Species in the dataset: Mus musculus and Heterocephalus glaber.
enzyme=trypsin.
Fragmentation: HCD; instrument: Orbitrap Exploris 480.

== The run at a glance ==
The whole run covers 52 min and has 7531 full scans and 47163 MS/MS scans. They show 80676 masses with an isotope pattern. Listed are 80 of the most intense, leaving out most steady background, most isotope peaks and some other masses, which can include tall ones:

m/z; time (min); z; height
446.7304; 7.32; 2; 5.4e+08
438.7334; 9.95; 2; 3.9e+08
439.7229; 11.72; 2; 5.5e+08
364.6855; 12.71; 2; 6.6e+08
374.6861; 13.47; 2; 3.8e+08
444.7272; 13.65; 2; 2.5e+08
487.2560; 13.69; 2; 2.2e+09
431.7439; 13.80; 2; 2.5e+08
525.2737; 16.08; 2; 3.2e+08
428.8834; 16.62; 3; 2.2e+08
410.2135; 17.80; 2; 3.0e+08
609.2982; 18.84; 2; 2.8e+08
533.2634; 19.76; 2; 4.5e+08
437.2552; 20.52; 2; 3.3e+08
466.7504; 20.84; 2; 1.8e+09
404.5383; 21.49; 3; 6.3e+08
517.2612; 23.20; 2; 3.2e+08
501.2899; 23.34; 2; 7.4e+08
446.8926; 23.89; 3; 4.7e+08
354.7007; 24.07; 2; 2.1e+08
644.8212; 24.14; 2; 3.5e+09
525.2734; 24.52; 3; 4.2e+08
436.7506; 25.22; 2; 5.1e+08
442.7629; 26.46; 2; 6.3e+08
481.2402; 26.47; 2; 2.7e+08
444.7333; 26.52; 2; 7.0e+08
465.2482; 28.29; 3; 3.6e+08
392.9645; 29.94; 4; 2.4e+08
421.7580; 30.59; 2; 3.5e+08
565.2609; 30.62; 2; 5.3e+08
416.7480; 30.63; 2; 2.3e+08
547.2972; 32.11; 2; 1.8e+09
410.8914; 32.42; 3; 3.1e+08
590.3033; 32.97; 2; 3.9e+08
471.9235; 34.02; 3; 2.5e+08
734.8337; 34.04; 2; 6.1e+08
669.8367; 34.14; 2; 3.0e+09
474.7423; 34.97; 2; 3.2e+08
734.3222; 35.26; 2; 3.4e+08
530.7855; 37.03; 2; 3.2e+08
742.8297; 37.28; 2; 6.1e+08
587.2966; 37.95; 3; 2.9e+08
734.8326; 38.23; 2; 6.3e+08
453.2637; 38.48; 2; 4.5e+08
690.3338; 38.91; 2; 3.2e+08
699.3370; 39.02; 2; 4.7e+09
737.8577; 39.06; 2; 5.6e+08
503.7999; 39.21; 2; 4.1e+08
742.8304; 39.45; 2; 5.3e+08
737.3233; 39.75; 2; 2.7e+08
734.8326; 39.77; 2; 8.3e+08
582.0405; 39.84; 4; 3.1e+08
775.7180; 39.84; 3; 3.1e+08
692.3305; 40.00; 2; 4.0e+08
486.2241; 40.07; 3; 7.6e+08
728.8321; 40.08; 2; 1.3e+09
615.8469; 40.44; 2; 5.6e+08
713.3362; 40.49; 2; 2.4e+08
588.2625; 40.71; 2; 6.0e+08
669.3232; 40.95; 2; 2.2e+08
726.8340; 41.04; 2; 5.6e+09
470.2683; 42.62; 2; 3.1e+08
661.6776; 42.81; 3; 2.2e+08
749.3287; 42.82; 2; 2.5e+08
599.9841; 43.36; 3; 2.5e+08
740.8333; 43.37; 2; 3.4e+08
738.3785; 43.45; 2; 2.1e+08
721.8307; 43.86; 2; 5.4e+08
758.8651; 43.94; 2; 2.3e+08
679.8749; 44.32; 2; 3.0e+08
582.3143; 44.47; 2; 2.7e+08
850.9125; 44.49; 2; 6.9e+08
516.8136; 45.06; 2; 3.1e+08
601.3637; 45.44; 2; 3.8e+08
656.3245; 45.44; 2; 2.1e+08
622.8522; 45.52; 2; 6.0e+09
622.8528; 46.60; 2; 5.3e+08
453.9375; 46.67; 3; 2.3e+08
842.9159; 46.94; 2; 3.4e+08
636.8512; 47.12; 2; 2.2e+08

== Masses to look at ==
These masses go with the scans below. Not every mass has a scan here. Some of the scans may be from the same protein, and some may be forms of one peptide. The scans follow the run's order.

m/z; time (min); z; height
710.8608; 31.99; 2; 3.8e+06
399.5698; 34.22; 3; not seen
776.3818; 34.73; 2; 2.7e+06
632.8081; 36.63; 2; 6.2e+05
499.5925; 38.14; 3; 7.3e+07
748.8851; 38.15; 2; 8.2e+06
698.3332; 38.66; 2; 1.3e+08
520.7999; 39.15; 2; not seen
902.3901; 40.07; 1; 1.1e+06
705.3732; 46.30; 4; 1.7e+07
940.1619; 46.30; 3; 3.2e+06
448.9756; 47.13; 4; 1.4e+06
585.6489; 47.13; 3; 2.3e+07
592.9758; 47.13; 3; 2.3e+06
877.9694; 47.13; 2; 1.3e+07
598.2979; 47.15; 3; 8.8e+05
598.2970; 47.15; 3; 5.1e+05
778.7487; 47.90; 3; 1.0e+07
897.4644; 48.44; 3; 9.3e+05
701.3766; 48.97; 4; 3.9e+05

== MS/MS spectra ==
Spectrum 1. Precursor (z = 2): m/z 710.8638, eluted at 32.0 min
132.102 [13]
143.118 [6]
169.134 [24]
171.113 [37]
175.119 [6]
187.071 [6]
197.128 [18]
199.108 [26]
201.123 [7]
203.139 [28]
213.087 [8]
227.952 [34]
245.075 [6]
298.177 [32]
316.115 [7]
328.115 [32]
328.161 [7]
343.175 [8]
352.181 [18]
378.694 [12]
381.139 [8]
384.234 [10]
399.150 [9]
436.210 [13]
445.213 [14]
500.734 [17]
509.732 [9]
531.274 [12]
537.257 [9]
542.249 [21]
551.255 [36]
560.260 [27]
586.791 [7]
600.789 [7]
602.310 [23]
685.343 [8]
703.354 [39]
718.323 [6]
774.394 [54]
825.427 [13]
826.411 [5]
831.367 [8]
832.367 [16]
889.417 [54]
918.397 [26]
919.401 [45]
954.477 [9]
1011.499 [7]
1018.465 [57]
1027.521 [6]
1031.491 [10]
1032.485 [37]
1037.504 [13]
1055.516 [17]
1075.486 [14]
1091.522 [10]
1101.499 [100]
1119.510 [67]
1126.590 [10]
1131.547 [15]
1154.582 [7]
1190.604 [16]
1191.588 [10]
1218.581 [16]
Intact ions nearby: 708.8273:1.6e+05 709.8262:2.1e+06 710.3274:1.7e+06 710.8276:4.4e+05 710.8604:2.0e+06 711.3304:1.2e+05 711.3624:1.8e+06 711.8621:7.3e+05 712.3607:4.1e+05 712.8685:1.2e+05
Sequences that fit:
  RVQM[Oxidation]ATADETVAL - highly likely
Source protein: Triokinase/FMN cyclase (Tkfc, A0AAX6QS14, Heterocephalus glaber)
Explained peaks: y1 at 132.102 | int. VA-CO at 143.118 | int. VA at 171.113 | int. AD at 187.071 | int. TV at 201.123 | y2 at 203.139 | int. DE at 245.075 | int. ADE at 316.115 | b6-H2O^2+ at 343.175 | b6^2+ at 352.181 | b7-H2O^2+ at 378.694 | b3 at 384.234 | b8-H2O^2+ at 436.210 | b8^2+ at 445.213 | b9-H2O^2+ at 500.734 | b9^2+ at 509.732 | b4 at 531.274 | b10-H2O^2+ at 551.255 | b10^2+ at 560.260 | b11-H2O^2+ at 600.789 | b5 at 602.310 | b6-H2O at 685.343 | b6 at 703.354 | b7 at 774.394 | b8-CH4SO at 825.427 | b8 at 889.417 | b9 at 1018.465 | b10-CH4SO at 1055.516 | a10 at 1091.522 | b10-H2O at 1101.499 | b10 at 1119.510 | b11-CH4SO at 1154.582 | b11 at 1218.581

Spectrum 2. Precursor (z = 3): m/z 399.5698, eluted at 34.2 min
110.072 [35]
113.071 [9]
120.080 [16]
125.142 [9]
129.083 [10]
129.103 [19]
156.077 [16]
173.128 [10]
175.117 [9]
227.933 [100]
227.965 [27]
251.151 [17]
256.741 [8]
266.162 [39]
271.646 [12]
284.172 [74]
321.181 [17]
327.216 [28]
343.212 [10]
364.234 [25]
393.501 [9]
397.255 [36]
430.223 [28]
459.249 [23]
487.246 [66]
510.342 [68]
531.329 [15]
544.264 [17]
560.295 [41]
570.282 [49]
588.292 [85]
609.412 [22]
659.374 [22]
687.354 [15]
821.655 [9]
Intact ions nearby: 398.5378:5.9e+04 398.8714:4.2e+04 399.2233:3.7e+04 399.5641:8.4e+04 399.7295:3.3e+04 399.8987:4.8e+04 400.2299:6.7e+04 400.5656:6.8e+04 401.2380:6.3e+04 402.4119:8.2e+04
Sequences that fit:
  RGLCGTVLIHK - almost certain
Source protein: Triokinase/FMN cyclase (Tkfc, A0AAX6QS14, Heterocephalus glaber)
Explained peaks: imm H at 110.072 | y1-H2O at 129.103 | int. IH at 251.151 | y2-H2O at 266.162 | y2 at 284.172 | b3 at 327.216 | int. LIH at 364.234 | y3 at 397.255 | b4 at 430.223 | a5 at 459.249 | b5 at 487.246 | y4 at 510.342 | a6 at 560.295 | b6-H2O at 570.282 | b6 at 588.292 | y5 at 609.412 | b7 at 687.354

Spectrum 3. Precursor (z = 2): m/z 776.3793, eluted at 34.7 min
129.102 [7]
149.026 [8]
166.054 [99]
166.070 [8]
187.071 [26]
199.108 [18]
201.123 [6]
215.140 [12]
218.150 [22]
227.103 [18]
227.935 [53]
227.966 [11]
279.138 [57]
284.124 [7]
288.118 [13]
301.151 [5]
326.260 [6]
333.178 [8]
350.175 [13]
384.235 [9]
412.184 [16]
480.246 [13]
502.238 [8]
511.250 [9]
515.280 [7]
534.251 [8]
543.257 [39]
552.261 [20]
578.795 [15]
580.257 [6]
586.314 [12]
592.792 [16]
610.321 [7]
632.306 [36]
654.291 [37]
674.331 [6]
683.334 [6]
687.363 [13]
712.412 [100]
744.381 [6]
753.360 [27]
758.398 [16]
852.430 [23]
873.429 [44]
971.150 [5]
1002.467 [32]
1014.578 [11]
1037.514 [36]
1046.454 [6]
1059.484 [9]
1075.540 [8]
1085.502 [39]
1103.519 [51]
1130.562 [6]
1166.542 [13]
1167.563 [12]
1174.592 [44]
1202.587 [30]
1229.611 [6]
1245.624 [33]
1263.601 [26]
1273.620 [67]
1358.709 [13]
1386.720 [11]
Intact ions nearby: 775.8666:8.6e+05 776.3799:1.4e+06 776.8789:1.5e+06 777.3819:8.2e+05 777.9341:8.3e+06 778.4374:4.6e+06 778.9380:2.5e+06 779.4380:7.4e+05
Sequences that fit:
  RVQMATADETVALM[Oxidation] - almost certain
Source protein: Triokinase/FMN cyclase (Tkfc, A0AAX6QS14, Heterocephalus glaber)
Explained peaks: y1 at 166.054 | int. AD at 187.071 | int. TV at 201.123 | y2-CH4SO at 215.140 | y2 at 279.138 | int. TAD at 288.118 | y3 at 350.175 | b3 at 384.235 | b4 at 515.280 | b10-H2O^2+ at 543.257 | b10^2+ at 552.261 | b5 at 586.314 | b11-H2O^2+ at 592.792 | b6 at 687.363 | precursor-CH4SO^2+ at 744.381 | b7 at 758.398 | b8 at 873.429 | b9 at 1002.467 | b10-H2O at 1085.502 | b10 at 1103.519 | a11 at 1174.592 | b11 at 1202.587 | a12 at 1245.624 | b12 at 1273.620 | a13 at 1358.709 | b13 at 1386.720

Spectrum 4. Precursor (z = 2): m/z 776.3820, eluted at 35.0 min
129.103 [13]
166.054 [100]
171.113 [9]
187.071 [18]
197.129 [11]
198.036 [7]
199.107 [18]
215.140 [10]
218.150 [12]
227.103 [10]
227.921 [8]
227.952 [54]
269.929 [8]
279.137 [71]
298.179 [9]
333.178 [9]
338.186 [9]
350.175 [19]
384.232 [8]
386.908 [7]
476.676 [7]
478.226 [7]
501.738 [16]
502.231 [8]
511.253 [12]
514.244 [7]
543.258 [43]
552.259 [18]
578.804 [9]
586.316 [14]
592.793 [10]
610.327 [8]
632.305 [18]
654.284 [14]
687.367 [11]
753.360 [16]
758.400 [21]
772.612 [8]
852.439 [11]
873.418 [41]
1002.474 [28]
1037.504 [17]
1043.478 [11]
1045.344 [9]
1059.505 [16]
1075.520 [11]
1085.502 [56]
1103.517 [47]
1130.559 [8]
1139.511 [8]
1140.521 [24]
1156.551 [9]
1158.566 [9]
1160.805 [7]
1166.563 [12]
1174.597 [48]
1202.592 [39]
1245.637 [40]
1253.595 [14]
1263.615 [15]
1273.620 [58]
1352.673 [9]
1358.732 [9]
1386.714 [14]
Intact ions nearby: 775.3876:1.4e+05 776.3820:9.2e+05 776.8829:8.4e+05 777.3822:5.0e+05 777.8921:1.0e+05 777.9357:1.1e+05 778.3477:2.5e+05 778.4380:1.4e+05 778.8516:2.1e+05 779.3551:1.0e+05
Same precursor as scan 3 and at about the same time. Shared peaks include scan 3's b10, b10^2+, b11, b12, b13, y1, y2 and y3.
Sequences that fit:
  RVQMATADETVALM[Oxidation] - almost certain
Source protein: Triokinase/FMN cyclase (Tkfc, A0AAX6QS14, Heterocephalus glaber)
Explained peaks: y1 at 166.054 | int. VA at 171.113 | int. AD at 187.071 | y2-CH4SO at 215.140 | y2 at 279.137 | y3 at 350.175 | b3 at 384.232 | b9^2+ at 501.738 | b10-H2O^2+ at 543.258 | b10^2+ at 552.259 | b5 at 586.316 | b11-H2O^2+ at 592.793 | b6 at 687.367 | b7 at 758.400 | b8 at 873.418 | b9 at 1002.474 | a10 at 1075.520 | b10-H2O at 1085.502 | b10 at 1103.517 | a11 at 1174.597 | b11 at 1202.592 | b12 at 1273.620 | b13 at 1386.714

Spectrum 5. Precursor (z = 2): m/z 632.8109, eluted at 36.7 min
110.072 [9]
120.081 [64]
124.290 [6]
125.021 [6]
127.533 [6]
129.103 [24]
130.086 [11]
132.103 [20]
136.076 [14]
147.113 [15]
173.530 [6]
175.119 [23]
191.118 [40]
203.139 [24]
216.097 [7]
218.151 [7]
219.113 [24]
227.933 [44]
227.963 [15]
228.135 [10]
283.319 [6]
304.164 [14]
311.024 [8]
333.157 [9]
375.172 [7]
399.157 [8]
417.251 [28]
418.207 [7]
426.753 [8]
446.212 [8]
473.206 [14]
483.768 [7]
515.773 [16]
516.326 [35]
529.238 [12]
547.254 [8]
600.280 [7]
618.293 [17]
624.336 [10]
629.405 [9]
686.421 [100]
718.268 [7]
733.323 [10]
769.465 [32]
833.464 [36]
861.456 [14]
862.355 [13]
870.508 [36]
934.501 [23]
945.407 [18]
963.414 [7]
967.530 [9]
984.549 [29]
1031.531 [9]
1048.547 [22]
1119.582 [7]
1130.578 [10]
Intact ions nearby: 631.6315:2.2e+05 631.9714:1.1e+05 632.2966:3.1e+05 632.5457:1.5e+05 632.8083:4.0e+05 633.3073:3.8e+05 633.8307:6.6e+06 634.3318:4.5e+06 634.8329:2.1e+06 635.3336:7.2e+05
Relative to scan 1, this peptide measures about 156.11 Da lighter. Recurring here: that scan's y1 and y2. Moved by the same mass: scan 1's b3 to 228.135 (b2 here), b4 to 375.172 (b3 here), b5 to 446.212 (b4 here), b6 to 547.254 (b5 here), b7 to 618.293 (b6 here).
Sequences that fit:
  VQM[Oxidation]ATADETVAL - almost certain
Source protein: Triokinase/FMN cyclase (Tkfc, A0AAX6QS14, Heterocephalus glaber)
Explained peaks: y1 at 132.103 | y2 at 203.139 | b2 at 228.135 | b3 at 375.172 | b4 at 446.212 | b5-H2O at 529.238 | b5 at 547.254 | b6-H2O at 600.280 | b6 at 618.293 | b7 at 733.323 | b8 at 862.355 | b9-H2O at 945.407 | b9 at 963.414

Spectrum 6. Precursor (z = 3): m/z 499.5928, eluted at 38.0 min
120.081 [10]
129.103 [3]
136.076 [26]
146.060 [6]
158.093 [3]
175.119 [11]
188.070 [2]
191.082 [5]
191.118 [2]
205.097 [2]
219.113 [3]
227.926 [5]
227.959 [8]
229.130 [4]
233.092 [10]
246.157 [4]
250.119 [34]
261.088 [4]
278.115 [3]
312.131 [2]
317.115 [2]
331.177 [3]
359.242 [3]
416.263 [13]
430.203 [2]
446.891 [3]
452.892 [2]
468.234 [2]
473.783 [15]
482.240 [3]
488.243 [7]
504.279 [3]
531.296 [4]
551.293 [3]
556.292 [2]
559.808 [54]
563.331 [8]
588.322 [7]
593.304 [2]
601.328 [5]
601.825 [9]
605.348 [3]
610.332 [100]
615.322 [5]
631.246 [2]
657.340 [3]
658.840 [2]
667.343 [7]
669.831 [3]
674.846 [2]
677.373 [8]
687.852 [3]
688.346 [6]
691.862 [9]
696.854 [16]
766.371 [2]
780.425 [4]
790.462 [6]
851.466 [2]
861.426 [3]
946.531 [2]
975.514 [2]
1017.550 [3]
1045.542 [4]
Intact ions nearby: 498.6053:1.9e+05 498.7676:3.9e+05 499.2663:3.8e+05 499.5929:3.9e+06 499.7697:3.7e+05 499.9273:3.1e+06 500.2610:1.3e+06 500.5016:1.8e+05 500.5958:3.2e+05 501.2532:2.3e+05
Sequences that fit:
  NYTGDRLNFGLAR - almost certain
Source protein: Triokinase/FMN cyclase (Tkfc, A0AAX6QS14, Heterocephalus glaber)
Explained peaks: imm F at 120.081 | imm Y at 136.076 | y1-NH3 at 158.093 | y1 at 175.119 | int. FG at 205.097 | y2-NH3 at 229.130 | y2 at 246.157 | a2 at 250.119 | b2-NH3 at 261.088 | b2 at 278.115 | y3 at 359.242 | y4 at 416.263 | int. TGDR at 430.203 | y8^2+ at 473.783 | y9^2+ at 531.296 | y10-NH3^2+ at 551.293 | y10^2+ at 559.808 | y5 at 563.331 | y11-H2O^2+ at 601.328 | y11^2+ at 610.332 | y6 at 677.373 | y12^2+ at 691.862 | y7 at 790.462
Probable co-eluting peptide: FAIYETVR/2 at m/z 499.77, with b2 at 219.113 | y4 at 504.279 | y5 at 667.343 | y6 at 780.425 | y7 at 851.466

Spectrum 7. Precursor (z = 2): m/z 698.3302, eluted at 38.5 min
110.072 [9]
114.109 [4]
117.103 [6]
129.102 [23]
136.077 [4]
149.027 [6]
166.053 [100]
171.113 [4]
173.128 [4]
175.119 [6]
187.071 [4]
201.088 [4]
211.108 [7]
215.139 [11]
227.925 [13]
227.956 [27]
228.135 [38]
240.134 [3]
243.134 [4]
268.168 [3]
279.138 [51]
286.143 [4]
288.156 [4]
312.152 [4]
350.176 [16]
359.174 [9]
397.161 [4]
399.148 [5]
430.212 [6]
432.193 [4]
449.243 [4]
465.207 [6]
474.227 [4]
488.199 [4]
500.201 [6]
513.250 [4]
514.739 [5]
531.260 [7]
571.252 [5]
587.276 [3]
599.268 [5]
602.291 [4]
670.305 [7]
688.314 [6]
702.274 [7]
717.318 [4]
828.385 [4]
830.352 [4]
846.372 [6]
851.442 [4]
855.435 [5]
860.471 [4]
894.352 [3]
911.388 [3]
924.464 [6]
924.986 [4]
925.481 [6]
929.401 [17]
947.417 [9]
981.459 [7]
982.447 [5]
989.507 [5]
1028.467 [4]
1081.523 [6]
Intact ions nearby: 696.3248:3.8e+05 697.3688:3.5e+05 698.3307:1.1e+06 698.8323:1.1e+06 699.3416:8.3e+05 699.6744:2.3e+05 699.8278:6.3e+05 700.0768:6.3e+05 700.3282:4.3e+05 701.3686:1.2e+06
Compared with scan 3, the neutral mass is about 156.10 Da lighter. The peaks in common include that scan's y1, y2 and y3. Shifted by that mass: scan 3's b3 to 228.135 (b2 here), b4 to 359.174 (b3 here), b5 to 430.212 (b4 here), b6 to 531.260 (b5 here), b7 to 602.291 (b6 here).
Sequences that fit:
  VQMATADETVALM[Oxidation] - almost certain
Source protein: Triokinase/FMN cyclase (Tkfc, A0AAX6QS14, Heterocephalus glaber)
Explained peaks: y1 at 166.053 | int. VA at 171.113 | int. AD at 187.071 | b2-NH3 at 211.108 | y2-CH4SO at 215.139 | b2 at 228.135 | y2 at 279.138 | y3 at 350.176 | b3 at 359.174 | b4 at 430.212 | int. QMAT at 432.193 | y4 at 449.243 | b5-H2O at 513.250 | b5 at 531.260 | b6 at 602.291 | b7 at 717.318 | b8 at 846.372 | b9-H2O at 929.401 | b9 at 947.417 | b10-H2O at 1028.467

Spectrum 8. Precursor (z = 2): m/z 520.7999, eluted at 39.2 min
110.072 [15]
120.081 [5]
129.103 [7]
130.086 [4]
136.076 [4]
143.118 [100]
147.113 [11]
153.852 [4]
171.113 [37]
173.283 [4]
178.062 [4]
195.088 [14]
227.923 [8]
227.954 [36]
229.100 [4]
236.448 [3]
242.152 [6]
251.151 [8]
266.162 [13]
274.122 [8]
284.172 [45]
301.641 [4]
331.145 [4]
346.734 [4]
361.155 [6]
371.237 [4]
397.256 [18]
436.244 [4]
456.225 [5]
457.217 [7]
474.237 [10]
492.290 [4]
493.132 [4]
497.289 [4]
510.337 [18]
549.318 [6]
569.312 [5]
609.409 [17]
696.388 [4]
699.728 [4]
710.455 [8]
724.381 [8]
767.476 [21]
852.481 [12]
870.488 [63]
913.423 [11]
Against scan 2, the neutral mass is about 156.10 Da lighter. Recurring here: scan 2's y2, y3, y4 and y5. Shifted by that mass: that scan's b3 to 171.113 (b2 here), b4 to 274.122 (b3 here), b5 to 331.145 (b4 here).
Sequences that fit:
  GLCGTVLIHK - almost certain
Source protein: Triokinase/FMN cyclase (Tkfc, A0AAX6QS14, Heterocephalus glaber)
Explained peaks: imm H at 110.072 | y1-H2O at 129.103 | y1-NH3 at 130.086 | a2 at 143.118 | y1 at 147.113 | b2 at 171.113 | int. IH at 251.151 | y2-H2O at 266.162 | b3 at 274.122 | y2 at 284.172 | b4 at 331.145 | int. CGTV at 361.155 | y3 at 397.256 | y9^2+ at 492.290 | y4 at 510.337 | y5 at 609.409 | y6 at 710.455 | y7 at 767.476 | y8-H2O at 852.481 | y8 at 870.488

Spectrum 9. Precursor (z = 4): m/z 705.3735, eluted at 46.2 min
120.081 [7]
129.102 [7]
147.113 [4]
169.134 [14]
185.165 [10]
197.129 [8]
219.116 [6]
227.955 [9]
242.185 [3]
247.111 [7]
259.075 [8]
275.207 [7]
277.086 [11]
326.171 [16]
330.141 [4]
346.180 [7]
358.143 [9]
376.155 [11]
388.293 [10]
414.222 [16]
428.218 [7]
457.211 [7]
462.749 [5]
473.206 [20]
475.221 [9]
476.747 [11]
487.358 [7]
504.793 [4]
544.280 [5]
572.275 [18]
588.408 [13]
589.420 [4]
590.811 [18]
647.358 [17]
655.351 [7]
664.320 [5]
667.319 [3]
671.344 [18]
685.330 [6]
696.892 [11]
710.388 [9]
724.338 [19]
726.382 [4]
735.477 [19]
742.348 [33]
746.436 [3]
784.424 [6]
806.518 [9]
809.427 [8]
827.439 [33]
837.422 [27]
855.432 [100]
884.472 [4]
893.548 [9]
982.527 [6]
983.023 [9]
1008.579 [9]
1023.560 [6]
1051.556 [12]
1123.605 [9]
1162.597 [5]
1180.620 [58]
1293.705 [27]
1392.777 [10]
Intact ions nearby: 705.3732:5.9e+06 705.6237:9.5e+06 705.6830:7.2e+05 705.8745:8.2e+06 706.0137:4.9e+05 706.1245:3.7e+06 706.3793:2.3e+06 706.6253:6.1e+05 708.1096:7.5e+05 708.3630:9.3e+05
Sequences that fit:
  EQARAEGLPVEM[Oxidation]VVIGDDSAFTVLKK - almost certain
Source protein: Triokinase/FMN cyclase (Tkfc, A0AAX6QS14, Heterocephalus glaber)
Explained peaks: imm F at 120.081 | y1-H2O at 129.102 | y1 at 147.113 | int. PV-CO at 169.134 | int. PV at 197.129 | int. M[Oxidation]V-CO at 219.116 | int. LK at 242.185 | int. M[Oxidation]V at 247.111 | int. EM[Oxidation]-H2O at 259.075 | y2 at 275.207 | int. EM[Oxidation] at 277.086 | int. PVE at 326.171 | int. M[Oxidation]VV at 346.180 | int. VEM[Oxidation]-H2O at 358.143 | int. VEM[Oxidation] at 376.155 | y3 at 388.293 | b8^2+ at 428.218 | int. PVEM[Oxidation] at 473.206 | int. VEM[Oxidation]V at 475.221 | b9^2+ at 476.747 | y4 at 487.358 | y9^2+ at 504.793 | int. PVEM[Oxidation]V at 572.275 | y5 at 588.408 | b11^2+ at 590.811 | y12^2+ at 647.358 | y18^3+ at 655.351 | b12^2+ at 664.320 | b6-H2O at 667.319 | int. PVEM[Oxidation]VV at 671.344 | b6 at 685.330 | y13^2+ at 696.892 | b7-H2O at 724.338 | y6 at 735.477 | b7 at 742.348 | y14^2+ at 746.436 | y7 at 806.518 | a8 at 827.439 | b8-H2O at 837.422 | b8 at 855.432 | y16^2+ at 884.472 | y8 at 893.548 | y18^2+ at 982.527 | y18^2+ M+1 at 983.023 | y9 at 1008.579 | a10 at 1023.560 | b10 at 1051.556 | y10 at 1123.605 | b11-H2O at 1162.597 | y11 at 1180.620 | y12 at 1293.705 | y13 at 1392.777

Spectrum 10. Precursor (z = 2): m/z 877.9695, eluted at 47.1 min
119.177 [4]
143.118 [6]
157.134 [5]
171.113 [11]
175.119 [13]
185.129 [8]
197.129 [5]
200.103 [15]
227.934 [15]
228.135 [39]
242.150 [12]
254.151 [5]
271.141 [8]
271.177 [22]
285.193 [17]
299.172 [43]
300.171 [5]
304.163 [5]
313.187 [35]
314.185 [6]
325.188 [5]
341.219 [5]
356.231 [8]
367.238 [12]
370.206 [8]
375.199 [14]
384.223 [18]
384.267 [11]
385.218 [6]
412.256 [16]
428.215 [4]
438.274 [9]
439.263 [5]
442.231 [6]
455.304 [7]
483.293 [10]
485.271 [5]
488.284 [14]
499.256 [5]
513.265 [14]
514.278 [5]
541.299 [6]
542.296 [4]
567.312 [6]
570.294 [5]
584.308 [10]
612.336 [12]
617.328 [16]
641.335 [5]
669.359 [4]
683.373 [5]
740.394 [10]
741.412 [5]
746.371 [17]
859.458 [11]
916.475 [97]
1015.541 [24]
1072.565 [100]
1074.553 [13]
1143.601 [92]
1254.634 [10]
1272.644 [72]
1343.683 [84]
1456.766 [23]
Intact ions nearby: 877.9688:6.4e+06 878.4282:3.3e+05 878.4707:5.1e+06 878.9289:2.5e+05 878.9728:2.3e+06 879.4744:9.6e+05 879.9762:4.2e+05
Sequences that fit:
  VAGALAEAGVGLEEIAER - almost certain
Source protein: Triokinase/FMN cyclase (Tkfc, A0AAX6QS14, Heterocephalus glaber)
Explained peaks: a2 at 143.118 | int. AL-CO at 157.134 | b2 at 171.113 | y1 at 175.119 | int. AL at 185.129 | int. AGA at 200.103 | b3 at 228.135 | int. GAL at 242.150 | a4 at 271.177 | b4 at 299.172 | y2 at 304.163 | int. AGAL at 313.187 | y3 at 375.199 | b5 at 412.256 | b6 at 483.293 | y4 at 488.284 | b7 at 612.336 | y5 at 617.328 | b8 at 683.373 | b9 at 740.394 | y6 at 746.371 | y7 at 859.458 | y8 at 916.475 | y9 at 1015.541 | y10 at 1072.565 | y11 at 1143.601 | y12-H2O at 1254.634 | y12 at 1272.644 | y13 at 1343.683 | y14 at 1456.766

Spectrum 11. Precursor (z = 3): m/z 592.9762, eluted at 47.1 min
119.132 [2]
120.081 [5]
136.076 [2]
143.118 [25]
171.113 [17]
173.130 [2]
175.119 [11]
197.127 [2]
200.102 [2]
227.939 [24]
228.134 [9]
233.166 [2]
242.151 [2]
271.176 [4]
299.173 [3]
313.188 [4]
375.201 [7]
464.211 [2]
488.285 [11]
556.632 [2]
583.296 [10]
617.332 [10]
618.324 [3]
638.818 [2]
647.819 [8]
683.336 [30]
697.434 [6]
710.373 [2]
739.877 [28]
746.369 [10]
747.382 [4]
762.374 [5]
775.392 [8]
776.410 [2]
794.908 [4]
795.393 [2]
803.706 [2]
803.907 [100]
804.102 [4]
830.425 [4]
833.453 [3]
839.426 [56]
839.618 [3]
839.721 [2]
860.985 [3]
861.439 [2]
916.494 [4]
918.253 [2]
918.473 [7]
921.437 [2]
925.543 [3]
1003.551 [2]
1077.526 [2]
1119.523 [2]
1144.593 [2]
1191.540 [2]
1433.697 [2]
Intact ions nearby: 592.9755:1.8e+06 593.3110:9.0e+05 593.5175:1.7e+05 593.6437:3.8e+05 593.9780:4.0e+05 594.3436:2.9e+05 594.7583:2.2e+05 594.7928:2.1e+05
Relative to scan 10, the neutral mass is about 21.98 Da heavier. The peaks in common include scan 10's b2, b3, b4, y1, y3, y4, y5 and y6. Moved by the same mass: scan 10's b9 to 762.374.
Sequences that fit:
  VAGALAEAGVGLEEIAER with a sodium ion in place of a proton (+21.982 Da) (unlocalised) - highly likely
Source protein: Triokinase/FMN cyclase (Tkfc, A0AAX6QS14, Heterocephalus glaber)
Explained peaks: a2 at 143.118 | b2 at 171.113 | y1 at 175.119 | int. AGA at 200.102 | b3 at 228.134 | int. GAL at 242.151 | a4 at 271.176 | b4 at 299.173 | int. AGAL at 313.188 | y3 at 375.201 | y4 at 488.285 | y5 at 617.332 | y12-H2O^2+ at 638.818 | y12^2+ at 647.819 | y13^2+ at 683.336 | y14^2+ at 739.877 | y6 at 746.369 | b9 at 762.374 | y15^2+ at 775.392 | y16-H2O^2+ at 794.908 | y16-NH3^2+ at 795.393 | y16^2+ at 803.907 | y17-H2O^2+ at 830.425 | a10 at 833.453 | y17^2+ at 839.426 | b10 at 861.439 | b11 at 918.473

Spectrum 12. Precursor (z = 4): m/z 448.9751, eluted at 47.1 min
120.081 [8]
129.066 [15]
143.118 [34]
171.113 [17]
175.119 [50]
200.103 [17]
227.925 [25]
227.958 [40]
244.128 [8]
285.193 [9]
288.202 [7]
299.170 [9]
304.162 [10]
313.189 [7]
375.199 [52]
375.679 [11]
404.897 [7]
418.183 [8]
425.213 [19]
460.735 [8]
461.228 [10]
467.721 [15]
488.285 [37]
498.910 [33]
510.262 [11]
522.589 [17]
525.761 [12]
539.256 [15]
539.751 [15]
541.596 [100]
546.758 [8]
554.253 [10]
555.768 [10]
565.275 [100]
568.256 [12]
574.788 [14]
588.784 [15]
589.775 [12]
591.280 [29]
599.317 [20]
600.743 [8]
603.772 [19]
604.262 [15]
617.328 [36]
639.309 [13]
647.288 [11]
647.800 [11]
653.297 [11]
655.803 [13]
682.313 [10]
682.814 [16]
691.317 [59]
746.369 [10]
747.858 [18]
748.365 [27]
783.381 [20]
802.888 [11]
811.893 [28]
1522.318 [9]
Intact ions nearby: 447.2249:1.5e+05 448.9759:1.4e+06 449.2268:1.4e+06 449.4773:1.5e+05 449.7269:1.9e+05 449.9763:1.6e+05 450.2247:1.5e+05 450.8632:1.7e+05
Compared with scan 10, the neutral mass is about 37.95 Da heavier. Recurring here: that scan's b2, b4, y1, y2, y3, y4 and y5.
Sequences that fit:
  VAGALAEAGVGLEEIAER + a calcium ion in place of two protons (+37.947 Da) (site open) - highly likely
Source protein: Triokinase/FMN cyclase (Tkfc, A0AAX6QS14, Heterocephalus glaber)
Explained peaks: int. AG at 129.066 | a2 at 143.118 | b2 at 171.113 | y1 at 175.119 | int. AGA at 200.103 | b4 at 299.170 | y2 at 304.162 | int. AGAL at 313.189 | y3 at 375.199 | y4 at 488.285 | y10-H2O^2+ at 546.758 | y10^2+ at 555.768 | y11^2+ at 591.280 | y5-H2O at 599.317 | y5 at 617.328 | y12-NH3^2+ at 647.288 | y12^2+ at 655.803 | y13-H2O^2+ at 682.313 | y13-NH3^2+ at 682.814 | y13^2+ at 691.317 | y14^2+ at 747.858 | y14^2+ M+1 at 748.365 | y15^2+ at 783.381 | y16-H2O^2+ at 802.888 | y16^2+ at 811.893

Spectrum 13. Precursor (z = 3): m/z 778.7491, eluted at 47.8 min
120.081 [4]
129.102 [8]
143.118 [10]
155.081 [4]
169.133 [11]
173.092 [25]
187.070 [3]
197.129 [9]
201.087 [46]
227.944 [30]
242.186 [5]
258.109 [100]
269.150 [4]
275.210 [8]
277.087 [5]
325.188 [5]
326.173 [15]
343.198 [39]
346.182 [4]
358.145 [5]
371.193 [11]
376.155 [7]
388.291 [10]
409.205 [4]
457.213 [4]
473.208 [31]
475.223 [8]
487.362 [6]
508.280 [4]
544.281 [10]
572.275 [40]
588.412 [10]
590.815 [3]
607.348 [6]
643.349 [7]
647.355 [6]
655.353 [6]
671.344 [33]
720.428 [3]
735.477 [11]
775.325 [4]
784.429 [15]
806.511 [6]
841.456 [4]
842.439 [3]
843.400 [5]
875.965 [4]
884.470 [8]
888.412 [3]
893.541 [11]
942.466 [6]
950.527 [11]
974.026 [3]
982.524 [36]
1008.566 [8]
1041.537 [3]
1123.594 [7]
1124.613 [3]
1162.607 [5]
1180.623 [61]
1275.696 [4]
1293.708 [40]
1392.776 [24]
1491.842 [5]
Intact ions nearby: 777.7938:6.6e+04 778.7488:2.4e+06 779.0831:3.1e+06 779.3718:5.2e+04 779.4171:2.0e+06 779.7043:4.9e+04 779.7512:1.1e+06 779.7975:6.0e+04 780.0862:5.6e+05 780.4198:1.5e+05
Compared with scan 9, this peptide measures about 484.24 Da lighter. Shared peaks include that scan's y9, y10, y11, y12, y12^2+, y13, y16^2+ and y18^2+. Moved by the same mass: that scan's b6 to 201.087 (b2 here), b7 to 258.109 (b3 here), b8 to 371.193 (b4 here).
Sequences that fit:
  AEGLPVEM[Oxidation]VVIGDDSAFTVLKK - almost certain
Source protein: Triokinase/FMN cyclase (Tkfc, A0AAX6QS14, Heterocephalus glaber)
Explained peaks: imm F at 120.081 | y1-H2O at 129.102 | int. PV-CO at 169.133 | a2 at 173.092 | int. EG at 187.070 | int. PV at 197.129 | b2 at 201.087 | int. LK at 242.186 | b3 at 258.109 | y2 at 275.210 | int. EM[Oxidation] at 277.087 | int. PVE at 326.173 | a4 at 343.198 | int. M[Oxidation]VV at 346.182 | int. VEM[Oxidation]-H2O at 358.145 | b4 at 371.193 | int. VEM[Oxidation] at 376.155 | y3 at 388.291 | int. PVEM[Oxidation] at 473.208 | int. VEM[Oxidation]V at 475.223 | y4 at 487.362 | int. PVEM[Oxidation]V at 572.275 | y5 at 588.412 | y11^2+ at 590.815 | y12^2+ at 647.355 | int. PVEM[Oxidation]VV at 671.344 | y6 at 735.477 | y7 at 806.511 | b8 at 843.400 | y16-NH3^2+ at 875.965 | y16^2+ at 884.470 | y8 at 893.541 | b9 at 942.466 | y18-CH4SO^2+ at 950.527 | y18-NH3^2+ at 974.026 | y18^2+ at 982.524 | y9 at 1008.566 | b10 at 1041.537 | y10 at 1123.594 | y11-H2O at 1162.607 | y11 at 1180.623 | y12-H2O at 1275.696 | y12 at 1293.708 | y13 at 1392.776 | y14 at 1491.842

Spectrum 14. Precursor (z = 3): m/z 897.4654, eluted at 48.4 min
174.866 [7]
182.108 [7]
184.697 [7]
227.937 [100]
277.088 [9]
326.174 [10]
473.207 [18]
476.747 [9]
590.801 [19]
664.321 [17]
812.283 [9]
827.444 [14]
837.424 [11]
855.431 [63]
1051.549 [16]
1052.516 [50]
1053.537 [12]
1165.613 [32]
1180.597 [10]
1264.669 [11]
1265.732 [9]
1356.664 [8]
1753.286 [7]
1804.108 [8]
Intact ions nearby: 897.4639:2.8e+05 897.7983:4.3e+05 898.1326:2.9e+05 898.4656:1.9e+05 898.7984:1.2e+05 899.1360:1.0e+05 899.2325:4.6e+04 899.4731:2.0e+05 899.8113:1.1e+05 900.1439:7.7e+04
Compared with scan 9, this peptide measures about 128.09 Da lighter. Recurring here: scan 9's b8, b9^2+, b10, b11^2+ and b12^2+. Shifted by that mass: that scan's y11 to 1052.516 (y10 here), y12 to 1165.613 (y11 here), y13 to 1264.669 (y12 here).
Sequences that fit:
  EQARAEGLPVEM[Oxidation]VVIGDDSAFTVLK - highly likely
Source protein: Triokinase/FMN cyclase (Tkfc, A0AAX6QS14, Heterocephalus glaber)
Explained peaks: int. PVE at 326.174 | int. PVEM[Oxidation] at 473.207 | b9^2+ at 476.747 | b11^2+ at 590.801 | b12^2+ at 664.321 | b8-H2O at 837.424 | b8 at 855.431 | b10 at 1051.549 | y10 at 1052.516 | y11 at 1165.613 | b11 at 1180.597 | y12 at 1264.669

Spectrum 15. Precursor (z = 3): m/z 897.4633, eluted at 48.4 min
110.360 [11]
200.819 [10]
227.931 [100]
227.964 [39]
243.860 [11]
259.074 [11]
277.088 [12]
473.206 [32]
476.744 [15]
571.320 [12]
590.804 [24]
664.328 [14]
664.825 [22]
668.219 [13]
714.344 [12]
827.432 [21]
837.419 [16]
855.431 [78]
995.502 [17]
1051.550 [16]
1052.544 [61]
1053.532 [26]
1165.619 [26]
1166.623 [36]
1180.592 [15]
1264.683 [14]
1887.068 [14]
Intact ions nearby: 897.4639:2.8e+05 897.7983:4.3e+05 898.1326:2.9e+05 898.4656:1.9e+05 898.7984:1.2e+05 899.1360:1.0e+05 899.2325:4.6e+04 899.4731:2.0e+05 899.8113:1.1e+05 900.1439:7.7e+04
The same precursor as scan 14 and at about the same time. Recurring here: scan 14's b8, b9^2+, b10, b11, b11^2+, b12^2+, y11 and y12.
Sequences that fit:
  EQARAEGLPVEM[Oxidation]VVIGDDSAFTVLK - highly likely
Source protein: Triokinase/FMN cyclase (Tkfc, A0AAX6QS14, Heterocephalus glaber)
Explained peaks: int. EM[Oxidation]-H2O at 259.074 | int. EM[Oxidation] at 277.088 | int. PVEM[Oxidation] at 473.206 | b9^2+ at 476.744 | b11^2+ at 590.804 | b12^2+ at 664.328 | b12^2+ M+1 at 664.825 | b8-H2O at 837.419 | b8 at 855.431 | y9 at 995.502 | b10 at 1051.550 | y10 at 1052.544 | y11 at 1165.619 | y11 M+1 at 1166.623 | b11 at 1180.592 | y12 at 1264.683

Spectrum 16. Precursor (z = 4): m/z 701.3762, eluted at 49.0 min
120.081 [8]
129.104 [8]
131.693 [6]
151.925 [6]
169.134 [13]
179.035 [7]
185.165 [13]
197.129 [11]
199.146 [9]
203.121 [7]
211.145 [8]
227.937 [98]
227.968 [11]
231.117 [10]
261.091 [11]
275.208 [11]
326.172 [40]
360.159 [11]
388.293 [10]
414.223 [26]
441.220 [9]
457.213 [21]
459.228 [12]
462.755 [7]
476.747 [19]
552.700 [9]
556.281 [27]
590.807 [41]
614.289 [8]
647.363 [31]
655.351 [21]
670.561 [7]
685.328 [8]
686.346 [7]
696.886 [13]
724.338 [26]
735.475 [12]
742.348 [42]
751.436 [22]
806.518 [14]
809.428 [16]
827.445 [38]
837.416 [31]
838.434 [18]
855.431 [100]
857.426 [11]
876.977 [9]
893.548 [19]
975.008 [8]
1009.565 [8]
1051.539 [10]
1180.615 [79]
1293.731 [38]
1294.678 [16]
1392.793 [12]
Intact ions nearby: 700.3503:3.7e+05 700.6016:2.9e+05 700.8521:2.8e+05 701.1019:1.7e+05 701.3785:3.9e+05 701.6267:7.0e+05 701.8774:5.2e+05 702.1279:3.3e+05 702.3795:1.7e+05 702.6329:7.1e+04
Against scan 9, the neutral mass is about 15.99 Da lighter. Shared peaks include scan 9's y2, y3, y6, y7, y8, y12^2+, y13 and y13^2+.
Sequences that fit:
  EQARAEGLPVEMVVIGDDSAFTVLKK - almost certain
Source protein: Triokinase/FMN cyclase (Tkfc, A0AAX6QS14, Heterocephalus glaber)
Explained peaks: imm F at 120.081 | y1-H2O at 129.104 | int. PV-CO at 169.134 | int. PV at 197.129 | int. VV at 199.146 | int. MV-CO at 203.121 | int. LP at 211.145 | int. MV at 231.117 | int. EM at 261.091 | y2 at 275.208 | int. PVE at 326.172 | int. VEM at 360.159 | y3 at 388.293 | int. PVEM at 457.213 | int. VEMV at 459.228 | b9^2+ at 476.747 | b5 at 556.281 | b11^2+ at 590.807 | y12^2+ at 647.363 | int. PVEMVV at 655.351 | b6 at 685.328 | y13^2+ at 696.886 | b7-H2O at 724.338 | y6 at 735.475 | b7 at 742.348 | y7 at 806.518 | a8 at 827.445 | b8-H2O at 837.416 | b8 at 855.431 | y8 at 893.548 | b10 at 1051.539 | b11 at 1180.615 | y13 at 1392.793

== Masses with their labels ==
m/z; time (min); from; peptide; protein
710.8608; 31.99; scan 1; RVQM[Oxidation]ATADETVAL; Tkfc
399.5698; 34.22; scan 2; RGLCGTVLIHK; Tkfc
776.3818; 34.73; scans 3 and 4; RVQMATADETVALM[Oxidation]; Tkfc
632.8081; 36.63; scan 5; VQM[Oxidation]ATADETVAL; Tkfc
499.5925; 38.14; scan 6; NYTGDRLNFGLAR; Tkfc
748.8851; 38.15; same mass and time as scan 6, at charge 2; NYTGDRLNFGLAR; Tkfc
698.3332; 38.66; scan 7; VQMATADETVALM[Oxidation]; Tkfc
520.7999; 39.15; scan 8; GLCGTVLIHK; Tkfc
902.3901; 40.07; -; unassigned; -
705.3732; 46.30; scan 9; EQARAEGLPVEM[Oxidation]VVIGDDSAFTVLKK; Tkfc
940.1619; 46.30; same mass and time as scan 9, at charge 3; EQARAEGLPVEM[Oxidation]VVIGDDSAFTVLKK; Tkfc
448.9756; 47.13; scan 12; VAGALAEAGVGLEEIAER and a calcium ion in place of two protons (+37.947 Da), position not fixed by the fragments; Tkfc
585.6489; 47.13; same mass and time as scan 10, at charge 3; VAGALAEAGVGLEEIAER; Tkfc
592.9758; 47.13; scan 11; VAGALAEAGVGLEEIAER and a sodium ion in place of a proton (+21.982 Da), position not fixed by the fragments; Tkfc
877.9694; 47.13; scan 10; VAGALAEAGVGLEEIAER; Tkfc
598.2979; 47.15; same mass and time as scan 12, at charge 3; VAGALAEAGVGLEEIAER with a calcium ion in place of two protons (+37.947 Da); the site is not settled; Tkfc
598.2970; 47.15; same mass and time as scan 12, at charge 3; VAGALAEAGVGLEEIAER, carrying a calcium ion in place of two protons (+37.947 Da) at an undetermined site; Tkfc
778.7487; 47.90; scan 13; AEGLPVEM[Oxidation]VVIGDDSAFTVLKK; Tkfc
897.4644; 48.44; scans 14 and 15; EQARAEGLPVEM[Oxidation]VVIGDDSAFTVLK; Tkfc
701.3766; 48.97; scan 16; EQARAEGLPVEMVVIGDDSAFTVLKK; Tkfc

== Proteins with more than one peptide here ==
- Scans 1, 2, 3, 4, 5, 6, 7, 8, 9, 10, 11, 12, 13, 14, 15 and 16: 11 peptides of Triokinase/FMN cyclase (Tkfc, A0AAX6QS14, Heterocephalus glaber). These scans cover residues 110-148, 152-180 and 228-241 of its 579 residues.